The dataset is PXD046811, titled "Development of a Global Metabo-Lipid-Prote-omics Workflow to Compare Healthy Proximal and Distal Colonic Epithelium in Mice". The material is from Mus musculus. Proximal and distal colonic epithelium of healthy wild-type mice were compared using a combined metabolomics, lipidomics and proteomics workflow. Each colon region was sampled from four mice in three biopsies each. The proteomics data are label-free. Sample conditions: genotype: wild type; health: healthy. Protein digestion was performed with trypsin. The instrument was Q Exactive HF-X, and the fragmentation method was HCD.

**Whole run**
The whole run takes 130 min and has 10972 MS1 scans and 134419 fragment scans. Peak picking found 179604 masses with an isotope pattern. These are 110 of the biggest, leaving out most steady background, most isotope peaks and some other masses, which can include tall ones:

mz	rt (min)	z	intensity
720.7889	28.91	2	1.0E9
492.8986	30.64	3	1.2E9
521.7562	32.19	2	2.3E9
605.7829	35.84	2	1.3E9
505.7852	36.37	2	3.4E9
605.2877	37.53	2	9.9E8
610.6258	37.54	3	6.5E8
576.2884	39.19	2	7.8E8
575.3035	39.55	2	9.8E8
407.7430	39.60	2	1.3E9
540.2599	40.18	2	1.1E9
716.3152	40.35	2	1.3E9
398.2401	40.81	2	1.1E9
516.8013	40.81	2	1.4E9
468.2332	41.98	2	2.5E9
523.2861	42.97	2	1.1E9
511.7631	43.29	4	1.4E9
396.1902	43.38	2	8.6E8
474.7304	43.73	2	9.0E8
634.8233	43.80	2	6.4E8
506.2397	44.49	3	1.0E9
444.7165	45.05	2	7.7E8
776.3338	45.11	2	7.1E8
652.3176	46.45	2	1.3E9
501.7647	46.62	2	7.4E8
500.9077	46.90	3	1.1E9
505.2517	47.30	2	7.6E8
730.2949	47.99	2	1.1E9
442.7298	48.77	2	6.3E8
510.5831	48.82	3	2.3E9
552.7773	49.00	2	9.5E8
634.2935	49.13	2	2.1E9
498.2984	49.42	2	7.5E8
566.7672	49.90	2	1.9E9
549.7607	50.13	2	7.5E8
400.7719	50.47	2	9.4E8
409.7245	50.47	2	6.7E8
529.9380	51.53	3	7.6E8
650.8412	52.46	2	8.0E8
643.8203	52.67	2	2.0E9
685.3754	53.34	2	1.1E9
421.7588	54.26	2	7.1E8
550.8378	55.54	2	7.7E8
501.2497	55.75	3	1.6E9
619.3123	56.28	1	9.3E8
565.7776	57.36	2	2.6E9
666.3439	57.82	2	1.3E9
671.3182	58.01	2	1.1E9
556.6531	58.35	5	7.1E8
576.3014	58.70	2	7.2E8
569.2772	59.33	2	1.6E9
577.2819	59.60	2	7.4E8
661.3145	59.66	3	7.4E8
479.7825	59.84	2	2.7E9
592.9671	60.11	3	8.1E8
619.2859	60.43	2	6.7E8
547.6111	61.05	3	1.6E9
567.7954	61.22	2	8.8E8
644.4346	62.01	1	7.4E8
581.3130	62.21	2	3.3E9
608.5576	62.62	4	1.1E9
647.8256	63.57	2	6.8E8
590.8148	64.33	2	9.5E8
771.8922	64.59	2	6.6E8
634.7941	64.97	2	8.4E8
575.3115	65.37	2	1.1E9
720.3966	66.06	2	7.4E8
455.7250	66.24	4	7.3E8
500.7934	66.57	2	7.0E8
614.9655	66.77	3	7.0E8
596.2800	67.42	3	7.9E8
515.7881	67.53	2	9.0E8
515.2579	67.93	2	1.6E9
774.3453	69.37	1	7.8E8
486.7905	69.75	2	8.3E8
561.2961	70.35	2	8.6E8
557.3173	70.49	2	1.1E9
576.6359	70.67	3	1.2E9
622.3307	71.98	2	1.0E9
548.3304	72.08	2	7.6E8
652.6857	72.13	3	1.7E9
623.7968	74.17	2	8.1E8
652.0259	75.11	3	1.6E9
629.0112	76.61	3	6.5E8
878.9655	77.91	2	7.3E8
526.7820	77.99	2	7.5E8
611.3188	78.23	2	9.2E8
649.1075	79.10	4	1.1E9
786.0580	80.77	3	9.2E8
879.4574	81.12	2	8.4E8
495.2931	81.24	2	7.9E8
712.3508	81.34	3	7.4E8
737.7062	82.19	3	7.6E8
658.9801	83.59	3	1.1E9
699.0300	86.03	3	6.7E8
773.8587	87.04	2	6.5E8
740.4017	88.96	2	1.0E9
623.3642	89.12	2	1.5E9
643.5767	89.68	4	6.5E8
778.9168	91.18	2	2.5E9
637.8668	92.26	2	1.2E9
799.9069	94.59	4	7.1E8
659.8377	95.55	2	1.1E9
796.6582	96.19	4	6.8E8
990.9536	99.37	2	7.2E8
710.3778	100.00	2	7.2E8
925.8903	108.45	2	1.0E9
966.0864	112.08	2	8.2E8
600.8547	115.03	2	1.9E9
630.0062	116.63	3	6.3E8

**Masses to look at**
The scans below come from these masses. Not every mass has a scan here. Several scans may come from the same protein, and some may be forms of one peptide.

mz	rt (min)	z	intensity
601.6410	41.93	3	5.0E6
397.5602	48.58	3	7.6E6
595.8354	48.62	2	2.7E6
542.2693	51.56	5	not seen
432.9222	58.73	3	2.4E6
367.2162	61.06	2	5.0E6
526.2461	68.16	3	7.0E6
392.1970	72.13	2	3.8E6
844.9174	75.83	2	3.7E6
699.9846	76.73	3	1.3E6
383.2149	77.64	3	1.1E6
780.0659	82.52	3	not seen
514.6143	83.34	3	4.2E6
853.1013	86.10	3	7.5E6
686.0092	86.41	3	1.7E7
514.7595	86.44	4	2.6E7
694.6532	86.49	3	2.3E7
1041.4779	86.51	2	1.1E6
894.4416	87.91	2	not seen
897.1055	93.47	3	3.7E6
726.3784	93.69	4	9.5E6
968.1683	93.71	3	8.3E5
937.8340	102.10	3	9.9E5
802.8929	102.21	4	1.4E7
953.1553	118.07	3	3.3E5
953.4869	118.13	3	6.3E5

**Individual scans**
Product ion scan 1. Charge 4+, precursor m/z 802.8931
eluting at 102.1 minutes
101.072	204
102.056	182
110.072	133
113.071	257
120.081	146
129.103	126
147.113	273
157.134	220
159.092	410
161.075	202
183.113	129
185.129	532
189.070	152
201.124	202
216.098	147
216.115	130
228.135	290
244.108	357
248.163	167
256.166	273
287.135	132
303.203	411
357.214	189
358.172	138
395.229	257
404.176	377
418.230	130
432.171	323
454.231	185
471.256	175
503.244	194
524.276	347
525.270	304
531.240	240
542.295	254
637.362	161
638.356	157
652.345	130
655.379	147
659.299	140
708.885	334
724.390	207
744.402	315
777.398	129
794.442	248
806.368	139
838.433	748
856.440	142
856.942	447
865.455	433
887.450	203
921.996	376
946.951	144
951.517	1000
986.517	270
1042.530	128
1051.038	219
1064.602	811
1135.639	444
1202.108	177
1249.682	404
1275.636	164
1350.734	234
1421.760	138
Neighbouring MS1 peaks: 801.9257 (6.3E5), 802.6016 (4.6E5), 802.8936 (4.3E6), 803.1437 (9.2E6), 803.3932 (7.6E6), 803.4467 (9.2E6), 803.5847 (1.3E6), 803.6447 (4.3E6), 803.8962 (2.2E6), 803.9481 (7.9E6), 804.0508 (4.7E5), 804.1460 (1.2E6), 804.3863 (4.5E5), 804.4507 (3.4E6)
Leading candidate: GMGWVQFSSQEELQNALQQEHHIIDGVK, probability 99%
From: SRA stem-loop-interacting RNA-binding protein, mitochondrial (Slirp, Q9D8T7)
What each peak is: 101.072 Q immonium, 102.056 E immonium, 110.072 H immonium, 120.081 F immonium, 129.103 y1-18, 147.113 y1, 159.092 W immonium, 161.075 a2, 189.070 b2, 303.203 y3, 404.176 a4, 418.230 y4, 432.171 b4, 503.244 a5, 531.240 b5, 652.345 y11(2+), 659.299 b6, 708.885 y12(2+), 744.402 y13(2+), 806.368 b7, 856.942 y15-17(2+), 865.455 y15(2+), 921.996 y16(2+), 986.517 y17(2+), 1042.530 y18-17(2+), 1051.038 y18(2+), 1202.108 y21(2+), 1275.636 y22(2+)

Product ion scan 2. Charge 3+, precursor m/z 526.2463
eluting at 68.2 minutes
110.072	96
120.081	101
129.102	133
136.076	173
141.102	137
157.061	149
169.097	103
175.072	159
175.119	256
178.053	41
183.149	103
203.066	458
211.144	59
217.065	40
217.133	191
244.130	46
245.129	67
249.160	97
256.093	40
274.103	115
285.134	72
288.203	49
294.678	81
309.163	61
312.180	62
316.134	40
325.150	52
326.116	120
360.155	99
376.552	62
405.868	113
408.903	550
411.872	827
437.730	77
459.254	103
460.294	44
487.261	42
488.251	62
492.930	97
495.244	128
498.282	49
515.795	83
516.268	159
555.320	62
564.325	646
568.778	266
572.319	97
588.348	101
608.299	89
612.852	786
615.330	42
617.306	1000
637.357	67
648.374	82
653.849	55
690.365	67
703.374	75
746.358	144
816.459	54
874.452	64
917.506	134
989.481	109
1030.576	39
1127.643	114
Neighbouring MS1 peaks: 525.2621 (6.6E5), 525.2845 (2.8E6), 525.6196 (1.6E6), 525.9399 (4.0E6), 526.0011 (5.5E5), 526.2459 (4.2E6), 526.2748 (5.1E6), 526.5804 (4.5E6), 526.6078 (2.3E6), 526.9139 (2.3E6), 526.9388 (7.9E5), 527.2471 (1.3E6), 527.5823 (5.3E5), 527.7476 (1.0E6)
Leading candidate: C(pyrocam)TVPFDKETGFHR, probability 70%
From: SRA stem-loop-interacting RNA-binding protein, mitochondrial (Slirp, Q9D8T7), if the peptide is right
What each peak is: 110.072 H immonium, 120.081 F immonium, 175.119 y1, 217.065 a2, 309.163 y5(2+), 312.180 y2, 316.134 a3, 326.116 b3-18, 360.155 int(PFD), 411.872 y10(3+), 437.730 y7(2+), 488.251 int(PFDK), 495.244 y8(2+), 516.268 y4, 568.778 y9(2+), 608.299 y10-18(2+), 746.358 y6, 874.452 y7, 989.481 y8

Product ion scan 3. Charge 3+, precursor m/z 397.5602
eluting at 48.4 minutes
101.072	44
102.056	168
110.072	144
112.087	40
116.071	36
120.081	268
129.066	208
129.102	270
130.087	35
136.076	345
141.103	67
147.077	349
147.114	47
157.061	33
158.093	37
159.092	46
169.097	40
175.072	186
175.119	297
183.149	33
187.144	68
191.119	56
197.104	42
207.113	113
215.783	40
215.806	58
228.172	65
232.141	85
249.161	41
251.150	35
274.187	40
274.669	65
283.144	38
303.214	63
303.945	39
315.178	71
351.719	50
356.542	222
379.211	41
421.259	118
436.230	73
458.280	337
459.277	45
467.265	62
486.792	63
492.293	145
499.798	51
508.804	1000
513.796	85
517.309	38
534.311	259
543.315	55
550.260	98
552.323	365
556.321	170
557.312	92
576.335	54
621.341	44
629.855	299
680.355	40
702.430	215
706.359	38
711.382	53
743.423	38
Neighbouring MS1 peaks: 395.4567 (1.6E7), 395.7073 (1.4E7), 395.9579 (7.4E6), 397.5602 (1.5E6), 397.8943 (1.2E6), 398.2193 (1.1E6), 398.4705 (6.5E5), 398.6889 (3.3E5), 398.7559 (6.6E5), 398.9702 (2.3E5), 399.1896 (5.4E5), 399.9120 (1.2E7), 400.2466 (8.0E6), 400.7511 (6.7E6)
Leading candidate: SSTGRPIAFVR, probability 99%
From: SRA stem-loop-interacting RNA-binding protein, mitochondrial (Slirp, Q9D8T7)
What each peak is: 112.087 R-17 immonium, 120.081 F immonium, 147.077 a2, 157.061 b2-18, 158.093 y1-17, 175.072 b2, 175.119 y1, 274.187 y2, 315.178 int(TGR), 351.719 y6(2+), 421.259 y3, 458.280 y8(2+), 492.293 y4, 499.798 y9-18(2+), 508.804 y9(2+), 543.315 y10-18(2+), 552.323 y10(2+), 702.430 y6

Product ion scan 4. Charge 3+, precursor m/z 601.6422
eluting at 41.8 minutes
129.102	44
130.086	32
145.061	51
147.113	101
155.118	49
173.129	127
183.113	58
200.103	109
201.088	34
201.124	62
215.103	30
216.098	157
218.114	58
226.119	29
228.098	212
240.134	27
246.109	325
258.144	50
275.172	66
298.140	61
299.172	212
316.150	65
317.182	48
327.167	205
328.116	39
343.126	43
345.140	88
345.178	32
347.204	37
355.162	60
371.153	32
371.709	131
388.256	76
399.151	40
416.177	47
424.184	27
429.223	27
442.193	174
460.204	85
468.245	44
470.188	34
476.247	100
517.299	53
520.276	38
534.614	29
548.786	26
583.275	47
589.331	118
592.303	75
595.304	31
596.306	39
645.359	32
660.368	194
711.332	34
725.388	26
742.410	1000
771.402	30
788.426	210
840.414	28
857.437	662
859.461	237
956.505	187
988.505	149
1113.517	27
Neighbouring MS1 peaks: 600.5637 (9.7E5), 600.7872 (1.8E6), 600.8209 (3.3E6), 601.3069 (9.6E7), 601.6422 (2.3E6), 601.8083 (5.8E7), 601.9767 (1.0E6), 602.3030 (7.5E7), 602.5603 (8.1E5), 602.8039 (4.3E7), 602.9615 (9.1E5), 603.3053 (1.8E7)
Leading candidate: unknown
Some peaks fit a peptide that may have been co-isolated: TNEAQAIETAR (2+), giving 216.098 b2, 345.140 b3, 347.204 y3, 416.177 b4, 476.247 y4, 589.331 y5, 660.368 y6, 788.426 y7, 859.461 y8, 988.505 y9

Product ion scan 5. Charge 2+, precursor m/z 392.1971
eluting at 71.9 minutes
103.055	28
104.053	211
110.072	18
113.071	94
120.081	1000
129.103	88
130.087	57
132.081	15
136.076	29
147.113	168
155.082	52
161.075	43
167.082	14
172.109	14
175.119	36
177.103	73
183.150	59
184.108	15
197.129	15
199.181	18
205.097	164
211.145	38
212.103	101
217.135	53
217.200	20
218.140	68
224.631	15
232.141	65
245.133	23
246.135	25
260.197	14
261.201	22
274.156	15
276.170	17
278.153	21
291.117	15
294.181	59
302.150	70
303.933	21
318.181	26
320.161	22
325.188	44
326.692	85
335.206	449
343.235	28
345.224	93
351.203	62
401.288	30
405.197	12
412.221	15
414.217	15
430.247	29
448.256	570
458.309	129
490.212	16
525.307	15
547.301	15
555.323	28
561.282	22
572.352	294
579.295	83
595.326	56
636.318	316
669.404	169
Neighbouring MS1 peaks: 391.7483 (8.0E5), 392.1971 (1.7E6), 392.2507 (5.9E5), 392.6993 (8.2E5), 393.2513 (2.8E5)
Leading candidate: FGMPGFK, probability 99%
From: AHNAK nucleoprotein (Ahnak, E9Q616)
What each peak is: 104.053 M immonium, 120.081 F immonium, 129.103 y1-18, 130.087 y1-17, 147.113 y1, 155.082 int(PG), 177.103 a2, 205.097 b2, 224.631 y4(2+), 276.170 y2-18, 294.181 y2, 302.150 int(PGF), 351.203 y3, 430.247 y4-18, 448.256 y4, 490.212 b5, 579.295 y5, 636.318 y6

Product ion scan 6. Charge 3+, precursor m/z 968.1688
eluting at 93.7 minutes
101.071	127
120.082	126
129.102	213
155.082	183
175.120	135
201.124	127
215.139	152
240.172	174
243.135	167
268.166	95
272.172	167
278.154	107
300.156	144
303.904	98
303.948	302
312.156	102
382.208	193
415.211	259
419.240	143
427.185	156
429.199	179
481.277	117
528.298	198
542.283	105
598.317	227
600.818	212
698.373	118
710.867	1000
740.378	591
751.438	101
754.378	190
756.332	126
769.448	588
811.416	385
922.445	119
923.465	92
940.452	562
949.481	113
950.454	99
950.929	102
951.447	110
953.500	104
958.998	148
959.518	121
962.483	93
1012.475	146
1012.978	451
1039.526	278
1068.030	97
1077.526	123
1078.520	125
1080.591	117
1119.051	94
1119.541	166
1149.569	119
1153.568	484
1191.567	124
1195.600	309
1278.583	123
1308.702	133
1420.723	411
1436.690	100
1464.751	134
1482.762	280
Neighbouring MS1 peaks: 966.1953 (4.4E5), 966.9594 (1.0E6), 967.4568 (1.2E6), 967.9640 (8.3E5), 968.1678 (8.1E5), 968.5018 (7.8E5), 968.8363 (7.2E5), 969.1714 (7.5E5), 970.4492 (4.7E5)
Leading candidate: LEGEIKVPDVDISSPGINVEAPDIHMK, probability 99%
From: AHNAK nucleoprotein (Ahnak, E9Q616)
What each peak is: 129.102 y1-18, 155.082 int(PG), 201.124 int(IS), 215.139 a2, 243.135 b2, 268.166 int(PGI), 278.154 y2, 300.156 b3, 312.156 int(VPD), 382.208 int(PGIN), 415.211 y3, 427.185 int(PDVD), 429.199 b4, 481.277 int(PGINV), 528.298 y4, 542.283 b5, 598.317 b11(2+), 698.373 b13(2+), 710.867 y13(2+), 740.378 y6, 751.438 b7-18, 754.378 y14(2+), 769.448 b7, 811.416 y7, 922.445 y8-18, 940.452 y8, 962.483 prec-17(3+), 1039.526 y9, 1080.591 b10, 1153.568 y10, 1308.702 b12, 1420.723 y13, 1464.751 b14-18, 1482.762 b14

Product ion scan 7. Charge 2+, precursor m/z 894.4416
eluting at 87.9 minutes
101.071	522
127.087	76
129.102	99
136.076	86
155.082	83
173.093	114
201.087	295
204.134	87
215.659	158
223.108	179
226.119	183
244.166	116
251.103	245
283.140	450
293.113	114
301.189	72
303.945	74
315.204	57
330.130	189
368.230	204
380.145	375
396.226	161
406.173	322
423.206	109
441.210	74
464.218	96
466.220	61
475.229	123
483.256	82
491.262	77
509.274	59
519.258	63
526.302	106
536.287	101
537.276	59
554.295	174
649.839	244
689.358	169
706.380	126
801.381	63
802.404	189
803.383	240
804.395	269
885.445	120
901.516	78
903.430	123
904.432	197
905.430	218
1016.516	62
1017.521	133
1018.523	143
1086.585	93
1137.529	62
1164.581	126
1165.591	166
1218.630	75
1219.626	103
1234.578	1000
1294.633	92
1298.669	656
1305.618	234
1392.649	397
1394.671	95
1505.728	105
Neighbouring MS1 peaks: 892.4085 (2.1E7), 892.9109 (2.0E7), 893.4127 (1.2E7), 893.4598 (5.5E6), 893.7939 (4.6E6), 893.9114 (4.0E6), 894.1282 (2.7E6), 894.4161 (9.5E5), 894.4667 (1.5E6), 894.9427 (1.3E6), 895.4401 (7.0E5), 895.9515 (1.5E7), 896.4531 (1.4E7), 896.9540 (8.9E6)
Leading candidate: GPQISAPSMDFNLEGPK, probability 90%
From: AHNAK nucleoprotein (Ahnak, E9Q616)
What each peak is: 101.071 Q immonium, 127.087 a2, 129.102 y1-18, 155.082 b2, 244.166 y2, 283.140 b3, 301.189 y3, 368.230 a4, 396.226 b4, 483.256 b5, 526.302 a6, 536.287 b6-18, 554.295 b6, 1137.529 y10, 1234.578 y11, 1305.618 y12, 1392.649 y13, 1505.728 y14

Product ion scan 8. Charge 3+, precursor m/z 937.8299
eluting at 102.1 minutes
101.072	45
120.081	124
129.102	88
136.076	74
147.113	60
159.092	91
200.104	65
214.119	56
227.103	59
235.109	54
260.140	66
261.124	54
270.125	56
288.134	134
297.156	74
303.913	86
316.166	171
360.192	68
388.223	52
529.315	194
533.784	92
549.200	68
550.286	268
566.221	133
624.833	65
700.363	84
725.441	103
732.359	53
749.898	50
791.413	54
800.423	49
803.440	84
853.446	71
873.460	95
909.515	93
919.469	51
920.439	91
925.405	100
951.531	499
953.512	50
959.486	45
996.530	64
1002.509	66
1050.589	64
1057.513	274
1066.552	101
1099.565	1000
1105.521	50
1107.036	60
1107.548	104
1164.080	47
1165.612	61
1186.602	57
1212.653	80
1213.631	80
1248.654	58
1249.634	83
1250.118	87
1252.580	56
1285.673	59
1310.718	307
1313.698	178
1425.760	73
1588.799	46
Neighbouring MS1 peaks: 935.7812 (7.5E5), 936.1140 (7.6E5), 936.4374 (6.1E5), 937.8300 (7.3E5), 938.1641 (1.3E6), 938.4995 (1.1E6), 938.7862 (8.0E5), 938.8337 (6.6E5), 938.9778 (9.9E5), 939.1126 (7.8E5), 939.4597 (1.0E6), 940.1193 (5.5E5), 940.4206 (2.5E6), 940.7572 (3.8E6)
Leading candidate: FSVPGVKGEGLDVNVTLPEGDISISGPK, probability 90%
From: AHNAK nucleoprotein (Ahnak, E9Q616)
What each peak is: 120.081 F immonium, 129.102 y1-18, 147.113 y1, 235.109 b2, 316.166 b3-18, 388.223 y4, 550.286 y11(2+), 700.363 b14(2+), 749.898 b15(2+), 791.413 b16-18(2+), 800.423 b16(2+), 873.460 y9, 1002.509 y10, 1099.565 y11, 1186.602 b12, 1212.653 y12, 1285.673 b13, 1313.698 y13

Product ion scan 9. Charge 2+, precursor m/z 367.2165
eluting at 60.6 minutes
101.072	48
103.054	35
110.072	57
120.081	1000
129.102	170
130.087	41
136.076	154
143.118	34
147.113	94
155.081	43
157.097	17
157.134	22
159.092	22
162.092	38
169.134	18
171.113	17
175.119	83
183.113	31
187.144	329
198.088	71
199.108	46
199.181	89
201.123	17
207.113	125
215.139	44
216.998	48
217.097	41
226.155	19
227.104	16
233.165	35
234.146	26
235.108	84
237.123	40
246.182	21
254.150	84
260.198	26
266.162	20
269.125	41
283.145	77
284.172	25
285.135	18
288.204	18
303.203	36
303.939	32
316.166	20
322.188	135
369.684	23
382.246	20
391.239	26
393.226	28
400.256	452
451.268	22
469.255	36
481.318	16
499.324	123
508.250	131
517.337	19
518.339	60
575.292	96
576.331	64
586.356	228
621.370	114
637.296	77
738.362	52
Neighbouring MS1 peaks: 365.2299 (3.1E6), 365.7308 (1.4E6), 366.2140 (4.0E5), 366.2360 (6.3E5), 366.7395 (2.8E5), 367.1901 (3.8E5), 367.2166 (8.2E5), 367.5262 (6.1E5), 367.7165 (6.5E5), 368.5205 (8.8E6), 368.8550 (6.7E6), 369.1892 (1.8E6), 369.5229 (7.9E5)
Leading candidate: FSVPGVK, probability 99%
From: AHNAK nucleoprotein (Ahnak, E9Q616)
What each peak is: 120.081 F immonium, 129.102 y1-18, 130.087 y1-17, 147.113 y1, 155.081 int(PG), 157.097 int(GV), 207.113 a2, 217.097 b2-18, 235.108 b2, 246.182 y2, 254.150 int(VPG), 303.203 y3, 316.166 b3-18, 382.246 y4-18, 400.256 y4, 499.324 y5, 586.356 y6

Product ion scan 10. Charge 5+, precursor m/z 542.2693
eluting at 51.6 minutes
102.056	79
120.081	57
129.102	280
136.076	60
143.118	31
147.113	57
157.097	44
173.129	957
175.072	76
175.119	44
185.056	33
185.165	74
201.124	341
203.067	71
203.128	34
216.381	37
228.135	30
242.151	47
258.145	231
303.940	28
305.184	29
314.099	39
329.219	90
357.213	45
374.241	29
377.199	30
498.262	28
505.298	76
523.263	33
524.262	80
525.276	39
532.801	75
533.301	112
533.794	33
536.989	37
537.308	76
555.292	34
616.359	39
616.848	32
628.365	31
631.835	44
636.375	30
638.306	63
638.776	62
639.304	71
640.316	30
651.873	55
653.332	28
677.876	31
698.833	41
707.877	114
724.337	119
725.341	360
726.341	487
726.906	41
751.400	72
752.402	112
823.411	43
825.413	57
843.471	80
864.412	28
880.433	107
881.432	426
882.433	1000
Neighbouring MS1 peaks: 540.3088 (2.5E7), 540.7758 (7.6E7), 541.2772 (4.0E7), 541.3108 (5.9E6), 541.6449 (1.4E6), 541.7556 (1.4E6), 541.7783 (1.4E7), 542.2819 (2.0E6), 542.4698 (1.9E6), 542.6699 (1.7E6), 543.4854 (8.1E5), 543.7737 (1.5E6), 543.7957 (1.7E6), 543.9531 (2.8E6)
Leading candidate: SKGHYEVTGSDDEAGKLQGSGVSLASK, probability 90%
From: AHNAK nucleoprotein (Ahnak, E9Q616)
What each peak is: 102.056 E immonium, 129.102 y1-18, 136.076 Y immonium, 147.113 y1, 201.124 y4-17(2+), 305.184 y3, 505.298 y5, 616.359 y13(2+), 638.776 b12(2+), 651.873 y14(2+), 707.877 y15-17(2+)
Probably co-isolated: DSEDVYNLK (2+), giving 203.067 b2, 374.241 y3, 537.308 y4, 636.375 y5, 751.400 y6

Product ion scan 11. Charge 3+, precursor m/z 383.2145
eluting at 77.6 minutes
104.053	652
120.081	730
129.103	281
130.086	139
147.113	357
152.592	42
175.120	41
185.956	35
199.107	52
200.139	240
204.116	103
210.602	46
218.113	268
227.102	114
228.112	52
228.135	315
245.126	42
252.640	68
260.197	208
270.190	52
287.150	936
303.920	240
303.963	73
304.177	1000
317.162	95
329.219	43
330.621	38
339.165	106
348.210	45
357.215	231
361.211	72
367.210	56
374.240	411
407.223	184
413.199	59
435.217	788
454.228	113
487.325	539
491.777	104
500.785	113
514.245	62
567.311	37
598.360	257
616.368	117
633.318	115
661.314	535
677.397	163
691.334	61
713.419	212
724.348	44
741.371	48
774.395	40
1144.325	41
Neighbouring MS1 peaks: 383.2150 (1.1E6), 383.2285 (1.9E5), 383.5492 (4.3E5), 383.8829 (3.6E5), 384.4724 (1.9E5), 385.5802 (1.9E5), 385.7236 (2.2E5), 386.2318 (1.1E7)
Leading candidate: FRMPEINIK, probability 99%
From: AHNAK nucleoprotein (Ahnak, E9Q616)
What each peak is: 104.053 M immonium, 120.081 F immonium, 129.103 y1-18, 130.086 y1-17, 147.113 y1, 152.592 b2(2+), 199.107 int(PE-28), 200.139 int(IN-28), 218.113 b3(2+), 227.102 int(PE), 228.135 int(IN), 260.197 y2, 287.150 b2-17, 304.177 b2, 348.210 y6-18(2+), 357.215 y6(2+), 374.240 y3, 407.223 a3, 435.217 b3, 454.228 int(PEIN), 487.325 y4, 491.777 y8-18(2+), 500.785 y8(2+), 514.245 int(RMPE), 567.311 int(PEINI), 598.360 y5-18, 616.368 y5, 633.318 a5, 661.314 b5, 713.419 y6, 774.395 b6

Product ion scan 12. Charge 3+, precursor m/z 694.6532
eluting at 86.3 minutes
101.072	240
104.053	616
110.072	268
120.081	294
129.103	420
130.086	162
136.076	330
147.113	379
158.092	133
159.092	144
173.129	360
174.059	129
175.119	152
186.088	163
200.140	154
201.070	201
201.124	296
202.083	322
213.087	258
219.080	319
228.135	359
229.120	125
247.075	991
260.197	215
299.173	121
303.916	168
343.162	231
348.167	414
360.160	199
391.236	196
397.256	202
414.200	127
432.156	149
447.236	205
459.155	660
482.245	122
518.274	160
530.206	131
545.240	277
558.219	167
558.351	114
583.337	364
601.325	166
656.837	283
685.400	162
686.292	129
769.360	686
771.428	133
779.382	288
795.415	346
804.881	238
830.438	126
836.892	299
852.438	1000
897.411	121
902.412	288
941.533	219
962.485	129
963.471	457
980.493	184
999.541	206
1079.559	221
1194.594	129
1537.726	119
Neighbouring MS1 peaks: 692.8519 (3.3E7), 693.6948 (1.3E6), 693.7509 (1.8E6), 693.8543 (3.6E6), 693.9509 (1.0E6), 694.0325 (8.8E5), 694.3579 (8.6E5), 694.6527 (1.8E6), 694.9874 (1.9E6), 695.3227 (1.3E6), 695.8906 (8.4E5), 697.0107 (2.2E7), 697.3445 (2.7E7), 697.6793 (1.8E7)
Leading candidate: MDINAPDMDVQGPDWHLK, probability 99%
From: AHNAK nucleoprotein (Ahnak, E9Q616)
What each peak is: 101.072 Q immonium, 104.053 M immonium, 110.072 H immonium, 129.103 y1-18, 130.086 y1-17, 147.113 y1, 158.092 int(NA-28), 159.092 W immonium, 186.088 int(NA), 200.140 int(IN-28), 201.124 int(DI-28), 213.087 int(PD), 219.080 a2, 228.135 int(IN), 229.120 int(DI), 247.075 b2, 260.197 y2, 299.173 int(INA), 343.162 int(DIN), 360.160 b3, 397.256 y3, 414.200 int(DINA), 459.155 int(PDMD), 545.240 b5, 583.337 y4, 769.360 y13(2+), 795.415 y6, 804.881 y14(2+), 852.438 y7, 962.485 y8-18, 963.471 y8-17, 980.493 y8, 1079.559 y9, 1194.594 y10, 1537.726 y13

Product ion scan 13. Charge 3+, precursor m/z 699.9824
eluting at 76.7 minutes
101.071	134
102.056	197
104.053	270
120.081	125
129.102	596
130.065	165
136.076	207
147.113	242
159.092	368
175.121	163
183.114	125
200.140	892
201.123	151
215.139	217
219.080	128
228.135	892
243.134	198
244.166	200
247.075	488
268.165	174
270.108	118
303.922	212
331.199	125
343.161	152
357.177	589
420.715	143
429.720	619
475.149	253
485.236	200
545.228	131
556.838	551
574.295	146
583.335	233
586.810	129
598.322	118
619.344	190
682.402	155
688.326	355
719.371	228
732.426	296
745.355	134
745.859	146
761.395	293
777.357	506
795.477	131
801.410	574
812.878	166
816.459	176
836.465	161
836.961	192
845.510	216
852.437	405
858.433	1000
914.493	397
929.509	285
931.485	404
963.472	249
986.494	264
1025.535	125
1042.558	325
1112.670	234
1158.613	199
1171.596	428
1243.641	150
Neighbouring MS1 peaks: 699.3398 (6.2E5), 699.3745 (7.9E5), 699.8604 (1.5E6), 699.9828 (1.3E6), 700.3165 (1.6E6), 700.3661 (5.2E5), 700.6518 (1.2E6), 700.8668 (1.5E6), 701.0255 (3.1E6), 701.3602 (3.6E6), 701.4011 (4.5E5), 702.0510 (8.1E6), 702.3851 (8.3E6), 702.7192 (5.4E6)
Compared with scan 12, this peptide measures about 15.99 Da heavier. Recurring here: that scan's b2, y1, y4 and y7. Shifted by that mass, divided by the ion's charge: scan 12's y13(2+) to 777.357, y14(2+) to 812.878.
Leading candidate: MDINAPDM(ox)DVQGPDWHLK, probability 90%
From: AHNAK nucleoprotein (Ahnak, E9Q616)
What each peak is: 101.071 Q immonium, 104.053 M immonium, 129.102 y1-18, 147.113 y1, 159.092 W immonium, 219.080 a2, 247.075 b2, 583.335 y4, 745.355 y13-64(2+), 745.859 y13-64(2+) isotope, 777.357 y13(2+), 812.878 y14(2+), 852.437 y7, 963.472 y8-17
Probably co-isolated: NLEQILNGGESPK (2+), giving 228.135 b2, 244.166 y2, 331.199 y3, 357.177 b3, 485.236 b4, 598.322 b5, 688.326 y7, 801.410 y8, 914.493 y9, 1042.558 y10, 1171.596 y11

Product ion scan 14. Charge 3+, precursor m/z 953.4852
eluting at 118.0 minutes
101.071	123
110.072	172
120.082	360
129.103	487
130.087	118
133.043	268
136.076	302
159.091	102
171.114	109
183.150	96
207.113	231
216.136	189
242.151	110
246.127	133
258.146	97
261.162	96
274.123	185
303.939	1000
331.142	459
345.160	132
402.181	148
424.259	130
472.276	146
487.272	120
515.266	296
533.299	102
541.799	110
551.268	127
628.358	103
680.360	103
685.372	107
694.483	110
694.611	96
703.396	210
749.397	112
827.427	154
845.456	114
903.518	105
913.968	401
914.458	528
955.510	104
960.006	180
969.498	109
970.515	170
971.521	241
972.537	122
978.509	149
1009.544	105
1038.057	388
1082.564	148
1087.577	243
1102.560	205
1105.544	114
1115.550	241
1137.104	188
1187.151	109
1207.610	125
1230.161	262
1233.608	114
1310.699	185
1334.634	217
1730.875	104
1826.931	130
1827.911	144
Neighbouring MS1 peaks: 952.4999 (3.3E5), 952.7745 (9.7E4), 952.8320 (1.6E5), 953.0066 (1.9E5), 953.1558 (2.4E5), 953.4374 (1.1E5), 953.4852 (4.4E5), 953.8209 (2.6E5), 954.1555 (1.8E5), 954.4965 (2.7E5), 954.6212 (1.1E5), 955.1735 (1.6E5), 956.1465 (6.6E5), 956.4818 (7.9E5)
Leading candidate: GIC(cam)IALGMSKPPANITMFQFFSGIEK via the M+1 peak, probability 65% or GIC(cam)IALGMSKPPAN(deam)ITMFQFFSGIEK, probability 20%
The 1 Da shift has two readings: isotope or deamidation.
From: Protein FAM98A (Fam98a, Q3TJZ6)
What each peak is, taking the likeliest candidate: 101.071 Q immonium, 120.082 F immonium, 129.103 y1-18, 130.087 y1-17, 133.043 C(cam) immonium, 171.114 b2, 242.151 int(ALG), 258.146 y2-18, 331.142 b3, 345.160 int(C(cam)IA), 487.272 a5, 515.266 b5, 533.299 y5, 628.358 b6, 680.360 y6, 685.372 b7, 827.427 y7, 913.968 y16(2+), 969.498 y17-17(2+), 1102.560 y9, 1115.550 y20(2+), 1207.610 y22(2+), 1233.608 y10, 1334.634 y11, 1826.931 y16

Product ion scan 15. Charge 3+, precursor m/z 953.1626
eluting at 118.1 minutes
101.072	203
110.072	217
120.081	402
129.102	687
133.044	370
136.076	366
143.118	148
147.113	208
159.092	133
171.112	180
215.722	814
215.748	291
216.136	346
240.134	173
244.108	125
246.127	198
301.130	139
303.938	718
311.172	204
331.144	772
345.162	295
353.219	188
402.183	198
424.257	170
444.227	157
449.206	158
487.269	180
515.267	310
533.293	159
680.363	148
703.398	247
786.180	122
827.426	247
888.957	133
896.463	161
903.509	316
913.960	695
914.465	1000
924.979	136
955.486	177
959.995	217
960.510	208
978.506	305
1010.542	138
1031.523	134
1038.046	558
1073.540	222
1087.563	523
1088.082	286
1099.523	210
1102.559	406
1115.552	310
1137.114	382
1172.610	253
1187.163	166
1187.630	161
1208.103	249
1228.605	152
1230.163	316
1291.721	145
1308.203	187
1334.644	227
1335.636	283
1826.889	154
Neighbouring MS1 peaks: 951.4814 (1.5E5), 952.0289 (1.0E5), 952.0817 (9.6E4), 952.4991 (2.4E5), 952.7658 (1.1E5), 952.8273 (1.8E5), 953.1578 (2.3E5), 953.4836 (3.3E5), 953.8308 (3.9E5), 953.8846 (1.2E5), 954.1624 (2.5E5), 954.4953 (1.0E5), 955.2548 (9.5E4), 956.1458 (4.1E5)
Leading candidate: GIC(cam)IALGMSKPPANITMFQFFSGIEK, probability 90%
From: Protein FAM98A (Fam98a, Q3TJZ6)
What each peak is: 101.072 Q immonium, 120.081 F immonium, 129.102 y1-18, 133.044 C(cam) immonium, 143.118 a2, 147.113 y1, 171.112 b2, 331.144 b3, 345.162 int(C(cam)IA), 444.227 b4, 487.269 a5, 515.267 b5, 533.293 y5, 680.363 y6, 827.426 y7, 913.960 y16(2+), 914.465 y16(2+) isotope, 955.486 y8, 1031.523 b10, 1102.559 y9, 1115.552 y20(2+), 1334.644 y11, 1335.636 y24-17(2+), 1826.889 y16

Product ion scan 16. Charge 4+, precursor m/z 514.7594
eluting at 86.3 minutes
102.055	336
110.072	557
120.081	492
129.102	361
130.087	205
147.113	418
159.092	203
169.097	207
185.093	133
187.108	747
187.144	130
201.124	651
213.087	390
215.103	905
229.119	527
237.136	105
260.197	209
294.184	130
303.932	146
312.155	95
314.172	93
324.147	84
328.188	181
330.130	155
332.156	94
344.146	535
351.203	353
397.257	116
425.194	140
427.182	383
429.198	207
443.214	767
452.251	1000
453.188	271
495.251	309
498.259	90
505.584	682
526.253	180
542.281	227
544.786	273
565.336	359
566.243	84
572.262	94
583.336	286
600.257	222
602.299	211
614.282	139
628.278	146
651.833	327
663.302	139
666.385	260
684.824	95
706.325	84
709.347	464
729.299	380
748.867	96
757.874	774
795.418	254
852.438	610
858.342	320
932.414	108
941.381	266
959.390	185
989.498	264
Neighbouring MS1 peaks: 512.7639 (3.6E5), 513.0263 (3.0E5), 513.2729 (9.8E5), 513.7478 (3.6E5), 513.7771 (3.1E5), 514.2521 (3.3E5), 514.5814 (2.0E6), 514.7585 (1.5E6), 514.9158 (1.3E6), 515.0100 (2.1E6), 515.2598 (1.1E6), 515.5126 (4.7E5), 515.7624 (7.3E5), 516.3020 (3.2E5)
Leading candidate: VDIDVPDVDVHGPDWHLK, probability 99%
From: AHNAK nucleoprotein (Ahnak, E9Q616)
What each peak is: 110.072 H immonium, 129.102 y1-18, 130.087 y1-17, 147.113 y1, 159.092 W immonium, 185.093 int(PD-28), 187.108 a2, 201.124 int(DI-28), 213.087 int(PD), 215.103 b2, 229.119 int(DI), 237.136 int(VH), 260.197 y2, 312.155 int(DVP), 314.172 int(VDV), 324.147 int(WH), 328.188 b3, 330.130 int(DVD), 344.146 int(DID), 397.257 y3, 427.182 int(DVPD), 429.198 int(DVDV), 443.214 b4, 495.251 y8(2+), 505.584 y13(3+), 526.253 int(PDVDV), 542.281 b5, 544.786 y9(2+), 583.336 y4, 602.299 y10(2+), 651.833 y11(2+), 709.347 y12(2+), 748.867 y13-18(2+), 757.874 y13(2+), 795.418 y6, 852.438 y7, 989.498 y8
Probably co-isolated: EGFHFEETLTGFK (3+), giving 294.184 y2, 351.203 y3, 452.251 y4, 565.336 y5, 666.385 y6

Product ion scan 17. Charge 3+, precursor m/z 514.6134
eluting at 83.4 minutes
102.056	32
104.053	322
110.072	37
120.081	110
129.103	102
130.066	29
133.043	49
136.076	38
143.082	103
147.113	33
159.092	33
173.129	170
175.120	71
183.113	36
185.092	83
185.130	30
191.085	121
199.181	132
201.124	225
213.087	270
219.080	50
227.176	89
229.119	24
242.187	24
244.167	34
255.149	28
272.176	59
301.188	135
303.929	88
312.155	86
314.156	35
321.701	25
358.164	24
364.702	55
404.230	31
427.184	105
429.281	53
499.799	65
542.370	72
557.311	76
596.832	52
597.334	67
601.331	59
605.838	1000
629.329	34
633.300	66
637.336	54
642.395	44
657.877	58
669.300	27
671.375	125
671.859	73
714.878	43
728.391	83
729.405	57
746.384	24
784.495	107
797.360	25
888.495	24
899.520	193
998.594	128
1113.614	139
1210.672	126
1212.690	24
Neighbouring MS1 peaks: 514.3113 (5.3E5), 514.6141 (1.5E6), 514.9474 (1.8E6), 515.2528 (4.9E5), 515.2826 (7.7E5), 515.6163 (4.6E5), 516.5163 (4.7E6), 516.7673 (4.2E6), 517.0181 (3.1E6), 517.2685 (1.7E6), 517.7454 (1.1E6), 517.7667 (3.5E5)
Leading candidate: ISMPDVDLELKGPK, probability 99%
From: AHNAK nucleoprotein (Ahnak, E9Q616)
What each peak is: 102.056 E immonium, 104.053 M immonium, 129.103 y1-18, 147.113 y1, 173.129 a2, 183.113 b2-18, 185.092 int(PD-28), 191.085 int(SM-28), 201.124 b2, 213.087 int(PD), 219.080 int(SM), 229.119 int(DL), 242.187 int(LK), 244.167 y2, 301.188 y3, 312.155 int(PDV), 314.156 b3-18, 358.164 int(DLE), 404.230 y11(3+), 427.184 int(PDVD), 429.281 y4, 499.799 y9(2+), 542.370 y5, 557.311 y10(2+), 596.832 y11-18(2+), 597.334 y11-18(2+) isotope, 605.838 y11(2+), 714.878 y13(2+), 784.495 y7, 899.520 y8, 998.594 y9, 1113.614 y10, 1210.672 y11
Probably co-isolated: ARFEELC(cam)SDLFR (3+), giving 175.120 y1, 633.300 b5, 637.336 y5, 746.384 b6, 797.360 y6

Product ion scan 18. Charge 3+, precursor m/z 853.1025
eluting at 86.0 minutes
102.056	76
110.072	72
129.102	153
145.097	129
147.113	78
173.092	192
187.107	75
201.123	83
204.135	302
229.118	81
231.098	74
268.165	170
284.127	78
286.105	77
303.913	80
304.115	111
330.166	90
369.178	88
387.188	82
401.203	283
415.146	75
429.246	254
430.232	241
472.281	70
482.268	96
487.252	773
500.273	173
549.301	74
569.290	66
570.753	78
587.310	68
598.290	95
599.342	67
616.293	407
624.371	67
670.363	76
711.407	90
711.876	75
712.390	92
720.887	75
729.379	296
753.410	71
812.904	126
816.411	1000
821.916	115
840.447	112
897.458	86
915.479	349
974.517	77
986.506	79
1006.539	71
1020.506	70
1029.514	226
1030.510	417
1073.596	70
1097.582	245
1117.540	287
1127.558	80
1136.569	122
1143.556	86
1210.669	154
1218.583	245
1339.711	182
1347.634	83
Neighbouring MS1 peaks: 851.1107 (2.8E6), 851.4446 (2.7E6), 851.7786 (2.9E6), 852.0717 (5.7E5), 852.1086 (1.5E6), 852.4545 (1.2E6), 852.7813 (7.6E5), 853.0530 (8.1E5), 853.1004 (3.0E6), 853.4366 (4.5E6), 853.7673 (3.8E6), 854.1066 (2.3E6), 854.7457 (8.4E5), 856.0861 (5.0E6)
Leading candidate: ATIDVSGPKLDIETSDVSLEGPEGK, probability 99%
From: AHNAK nucleoprotein (Ahnak, E9Q616)
What each peak is: 102.056 E immonium, 129.102 y1-18, 145.097 a2, 147.113 y1, 173.092 b2, 187.107 y2-17, 201.123 int(SL), 204.135 y2, 229.118 int(ID), 231.098 int(ET), 268.165 b3-18, 284.127 int(EGP), 286.105 int(TSD-18), 304.115 int(TSD), 330.166 int(TID), 387.188 int(SLEG), 401.203 b4, 430.232 y4, 472.281 a5, 482.268 b5-18, 487.252 y5, 500.273 b5, 549.301 b11(2+), 569.290 b6-18, 587.310 b6, 598.290 y6-18, 616.293 y6, 670.363 b13(2+), 711.876 b14-18(2+), 720.887 b14(2+), 729.379 y7, 812.904 b16-18(2+), 816.411 y8, 821.916 b16(2+), 897.458 y9-18, 915.479 y9, 1020.506 y20-18(2+), 1029.514 y20(2+), 1030.510 y10, 1097.582 b11, 1117.540 y11, 1127.558 y22-18(2+), 1136.569 y22(2+), 1210.669 b12, 1218.583 y12, 1339.711 b13, 1347.634 y13

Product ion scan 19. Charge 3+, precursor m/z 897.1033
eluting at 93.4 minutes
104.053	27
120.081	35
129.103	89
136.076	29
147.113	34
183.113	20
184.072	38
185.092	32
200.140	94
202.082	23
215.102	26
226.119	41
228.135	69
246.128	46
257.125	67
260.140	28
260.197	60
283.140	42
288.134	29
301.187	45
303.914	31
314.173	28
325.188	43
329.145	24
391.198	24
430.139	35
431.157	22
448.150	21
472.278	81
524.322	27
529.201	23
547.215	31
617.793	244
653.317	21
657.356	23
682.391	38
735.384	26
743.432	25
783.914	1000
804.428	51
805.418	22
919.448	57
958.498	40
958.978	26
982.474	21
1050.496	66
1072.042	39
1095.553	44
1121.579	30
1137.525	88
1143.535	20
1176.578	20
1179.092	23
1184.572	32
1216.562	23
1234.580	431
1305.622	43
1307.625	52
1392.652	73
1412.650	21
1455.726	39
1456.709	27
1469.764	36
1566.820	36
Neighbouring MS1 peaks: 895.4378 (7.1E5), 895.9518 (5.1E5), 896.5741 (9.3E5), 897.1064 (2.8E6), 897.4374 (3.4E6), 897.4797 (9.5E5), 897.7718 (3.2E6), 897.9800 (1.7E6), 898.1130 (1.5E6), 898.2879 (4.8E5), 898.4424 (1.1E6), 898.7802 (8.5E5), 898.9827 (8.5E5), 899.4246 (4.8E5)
Compared with scan 7, the neutral mass is about 901.42 Da heavier. Recurring here: that scan's y3, y10, y11, y12 and y13. Shifted by that mass: scan 7's b3 to 1184.572 (b12 here), b6 to 1455.726 (b15 here).
Leading candidate: GSGMDVNLKGPQISAPSMDFNLEGPK, probability 99%
From: AHNAK nucleoprotein (Ahnak, E9Q616)
What each peak is: 104.053 M immonium, 120.081 F immonium, 129.103 y1-18, 147.113 y1, 184.072 b3-18, 185.092 int(PS), 202.082 b3, 215.102 int(DV), 226.119 int(PQ), 283.140 int(GPQ), 301.187 y3, 329.145 int(DVN), 430.139 b5-18, 431.157 int(PSMD), 448.150 b5, 529.201 b6-18, 547.215 b6, 617.793 y11(2+), 653.317 y12(2+), 657.356 y6, 804.428 y7, 919.448 y8, 1050.496 y9, 1072.042 y20(2+), 1121.579 y21(2+), 1137.525 y10, 1179.092 y22(2+), 1184.572 b12, 1216.562 y11-18, 1234.580 y11, 1305.622 y12, 1307.625 y25-18(2+), 1392.652 y13, 1455.726 b15
Probably co-isolated: NLPPQEQMISALPDIK (2+), giving 228.135 b2, 260.197 y2, 325.188 b3, 472.278 y4, 743.432 y7, 1469.764 y13, 1566.820 y14

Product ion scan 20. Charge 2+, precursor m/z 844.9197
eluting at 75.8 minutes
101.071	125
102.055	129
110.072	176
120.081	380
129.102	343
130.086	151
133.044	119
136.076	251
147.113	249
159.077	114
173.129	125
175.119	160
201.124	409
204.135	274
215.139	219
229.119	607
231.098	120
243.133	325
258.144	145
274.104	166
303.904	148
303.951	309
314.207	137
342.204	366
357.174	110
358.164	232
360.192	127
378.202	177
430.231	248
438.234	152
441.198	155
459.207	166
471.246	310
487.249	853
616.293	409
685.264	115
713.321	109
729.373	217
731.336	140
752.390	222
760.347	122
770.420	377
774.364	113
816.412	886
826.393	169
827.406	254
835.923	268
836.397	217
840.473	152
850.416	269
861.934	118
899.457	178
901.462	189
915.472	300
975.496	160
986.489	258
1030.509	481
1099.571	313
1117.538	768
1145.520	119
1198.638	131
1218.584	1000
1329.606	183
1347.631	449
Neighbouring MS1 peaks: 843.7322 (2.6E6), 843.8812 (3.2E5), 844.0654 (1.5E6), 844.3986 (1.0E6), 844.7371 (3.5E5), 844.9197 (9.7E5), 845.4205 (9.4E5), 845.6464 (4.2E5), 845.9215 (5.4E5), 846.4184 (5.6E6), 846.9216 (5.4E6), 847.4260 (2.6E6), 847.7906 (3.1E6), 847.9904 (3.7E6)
Compared with scan 18, the neutral mass is about 868.46 Da lighter. The peaks in common include that scan's y6, y7, y8, y9, y10, y11, y12 and y13. Moved by the same mass: that scan's b11 to 229.119 (b2 here), b12 to 342.204 (b3 here), b13 to 471.246 (b4 here).
Leading candidate: LDIETSDVSLEGPEGK, probability 99%
From: AHNAK nucleoprotein (Ahnak, E9Q616)
What each peak is: 102.055 E immonium, 129.102 y1-18, 130.086 y1-17, 147.113 y1, 201.124 a2, 204.135 y2, 215.139 int(IE-28), 229.119 b2, 231.098 int(ET), 243.133 int(IE), 314.207 a3, 342.204 b3, 358.164 int(DIE), 430.231 y4, 459.207 int(DIET), 471.246 b4, 487.249 y5, 616.293 y6, 729.373 y7, 816.412 y8, 836.397 prec-17(2+), 915.472 y9, 1030.509 y10, 1117.538 y11, 1218.584 y12, 1329.606 y13-18, 1347.631 y13

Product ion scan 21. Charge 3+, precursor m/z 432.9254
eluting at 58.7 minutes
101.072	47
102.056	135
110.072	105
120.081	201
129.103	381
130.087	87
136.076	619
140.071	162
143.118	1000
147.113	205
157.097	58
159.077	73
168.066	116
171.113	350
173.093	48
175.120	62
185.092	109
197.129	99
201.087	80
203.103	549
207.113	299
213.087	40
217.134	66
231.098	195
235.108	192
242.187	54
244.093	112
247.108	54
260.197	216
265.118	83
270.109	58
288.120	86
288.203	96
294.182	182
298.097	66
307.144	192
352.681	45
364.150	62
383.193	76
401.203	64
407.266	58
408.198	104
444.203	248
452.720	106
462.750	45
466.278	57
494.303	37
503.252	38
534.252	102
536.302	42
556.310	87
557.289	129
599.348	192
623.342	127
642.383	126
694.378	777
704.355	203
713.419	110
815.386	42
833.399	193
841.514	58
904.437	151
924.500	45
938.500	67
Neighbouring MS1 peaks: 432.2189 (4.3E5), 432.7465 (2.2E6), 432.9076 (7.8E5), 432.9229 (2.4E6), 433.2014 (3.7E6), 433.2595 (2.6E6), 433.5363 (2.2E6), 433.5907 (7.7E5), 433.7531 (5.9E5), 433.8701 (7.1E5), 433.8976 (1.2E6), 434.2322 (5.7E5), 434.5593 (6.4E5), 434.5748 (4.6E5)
Leading candidate: VGGEIKAPAVDIK, probability 90%
From: AHNAK nucleoprotein (Ahnak, E9Q616)
What each peak is: 102.056 E immonium, 129.103 a2, 130.087 y1-17, 147.113 y1, 157.097 b2, 242.187 y2-18, 260.197 y2, 599.348 y12(2+), 642.383 y6, 713.419 y7, 841.514 y8
Probably co-isolated: TEYAEFLHC(cam)K (3+), giving 231.098 b2, 307.144 y2, 444.203 y3, 557.289 y4, 704.355 y5, 833.399 y6, 904.437 y7

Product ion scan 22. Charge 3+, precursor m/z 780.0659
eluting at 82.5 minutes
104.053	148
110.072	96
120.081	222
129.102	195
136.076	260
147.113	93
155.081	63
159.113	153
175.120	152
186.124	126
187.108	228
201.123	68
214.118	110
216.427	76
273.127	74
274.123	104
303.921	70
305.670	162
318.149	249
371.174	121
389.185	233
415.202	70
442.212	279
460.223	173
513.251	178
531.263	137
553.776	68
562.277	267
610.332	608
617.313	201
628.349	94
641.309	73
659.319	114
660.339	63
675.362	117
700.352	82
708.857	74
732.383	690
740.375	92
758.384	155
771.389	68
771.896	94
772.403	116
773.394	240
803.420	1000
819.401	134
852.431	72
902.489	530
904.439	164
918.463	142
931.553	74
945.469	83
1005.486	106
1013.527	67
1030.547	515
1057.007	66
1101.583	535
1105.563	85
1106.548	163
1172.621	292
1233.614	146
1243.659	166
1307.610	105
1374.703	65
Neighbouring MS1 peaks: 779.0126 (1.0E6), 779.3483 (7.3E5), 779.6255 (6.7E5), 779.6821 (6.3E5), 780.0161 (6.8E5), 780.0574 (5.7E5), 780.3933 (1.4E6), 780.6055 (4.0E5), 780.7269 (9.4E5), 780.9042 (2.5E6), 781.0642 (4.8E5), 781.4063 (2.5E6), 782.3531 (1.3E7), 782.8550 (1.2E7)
Leading candidate: GPKVDIDVPDVDVHGPDWHLK, probability 90%
From: AHNAK nucleoprotein (Ahnak, E9Q616)
What each peak is: 110.072 H immonium, 129.102 y1-18, 147.113 y1, 155.081 b2, 617.313 b12-17(2+), 675.362 b13(2+), 700.352 y12-18(2+), 772.403 b15(2+), 852.431 y7, 1233.614 b12-17
Probably co-isolated: SVMAAAQVAGLNC(cam)LR (2+), giving 175.120 y1, 187.108 b2, 318.149 b3, 389.185 b4, 460.223 b5, 531.263 b6, 562.277 y4, 659.319 b7, 732.383 y6, 803.420 y7, 902.489 y8, 1030.547 y9, 1101.583 y10, 1172.621 y11, 1243.659 y12, 1374.703 y13

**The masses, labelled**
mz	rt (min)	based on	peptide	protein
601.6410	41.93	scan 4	unlabelled	-
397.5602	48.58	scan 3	SSTGRPIAFVR	Slirp
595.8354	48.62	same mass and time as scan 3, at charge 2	SSTGRPIAFVR	Slirp
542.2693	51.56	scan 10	SKGHYEVTGSDDEAGKLQGSGVSLASK	Ahnak
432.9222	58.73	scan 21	VGGEIKAPAVDIK	Ahnak
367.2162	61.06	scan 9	FSVPGVK	Ahnak
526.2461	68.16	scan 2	C(pyrocam)TVPFDKETGFHR (uncertain)	Slirp, if the peptide is right
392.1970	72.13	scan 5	FGMPGFK	Ahnak
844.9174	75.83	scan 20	LDIETSDVSLEGPEGK	Ahnak
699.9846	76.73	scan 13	MDINAPDM(ox)DVQGPDWHLK	Ahnak
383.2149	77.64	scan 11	FRMPEINIK	Ahnak
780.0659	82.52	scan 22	GPKVDIDVPDVDVHGPDWHLK	Ahnak
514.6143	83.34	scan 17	ISMPDVDLELKGPK	Ahnak
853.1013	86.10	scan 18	ATIDVSGPKLDIETSDVSLEGPEGK	Ahnak
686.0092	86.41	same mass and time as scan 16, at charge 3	VDIDVPDVDVHGPDWHLK	Ahnak
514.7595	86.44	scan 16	VDIDVPDVDVHGPDWHLK	Ahnak
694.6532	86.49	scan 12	MDINAPDMDVQGPDWHLK	Ahnak
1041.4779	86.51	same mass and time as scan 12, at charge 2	MDINAPDMDVQGPDWHLK	Ahnak
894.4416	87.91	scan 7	GPQISAPSMDFNLEGPK	Ahnak
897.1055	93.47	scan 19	GSGMDVNLKGPQISAPSMDFNLEGPK	Ahnak
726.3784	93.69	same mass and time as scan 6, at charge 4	LEGEIKVPDVDISSPGINVEAPDIHMK	Ahnak
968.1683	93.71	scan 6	LEGEIKVPDVDISSPGINVEAPDIHMK	Ahnak
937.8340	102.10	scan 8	FSVPGVKGEGLDVNVTLPEGDISISGPK	Ahnak
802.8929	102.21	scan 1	GMGWVQFSSQEELQNALQQEHHIIDGVK	Slirp
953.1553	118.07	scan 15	GIC(cam)IALGMSKPPANITMFQFFSGIEK	Fam98a
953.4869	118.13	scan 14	GIC(cam)IALGMSKPPANITMFQFFSGIEK via the M+1 peak (uncertain)	Fam98a

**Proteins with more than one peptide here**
- Scans 1 and 3: 2 peptides of SRA stem-loop-interacting RNA-binding protein, mitochondrial (Slirp, Q9D8T7). These scans cover residues 14-24 and 61-88 of its 112 residues. Scan 2 may belong here too.
- Scans 5, 6, 7, 8, 9, 10, 11, 12, 13, 16, 17, 18, 19, 20, 21 and 22: 15 peptides of AHNAK nucleoprotein (Ahnak, E9Q616). These scans cover residues 637-664, 884-890, 1152-1176, 1359-1376, 1597-1609, 2603-2623, 4615-4623, 4627-4640, 4893-4919, 5215-5240 and 5598-5624 of its 5656 residues.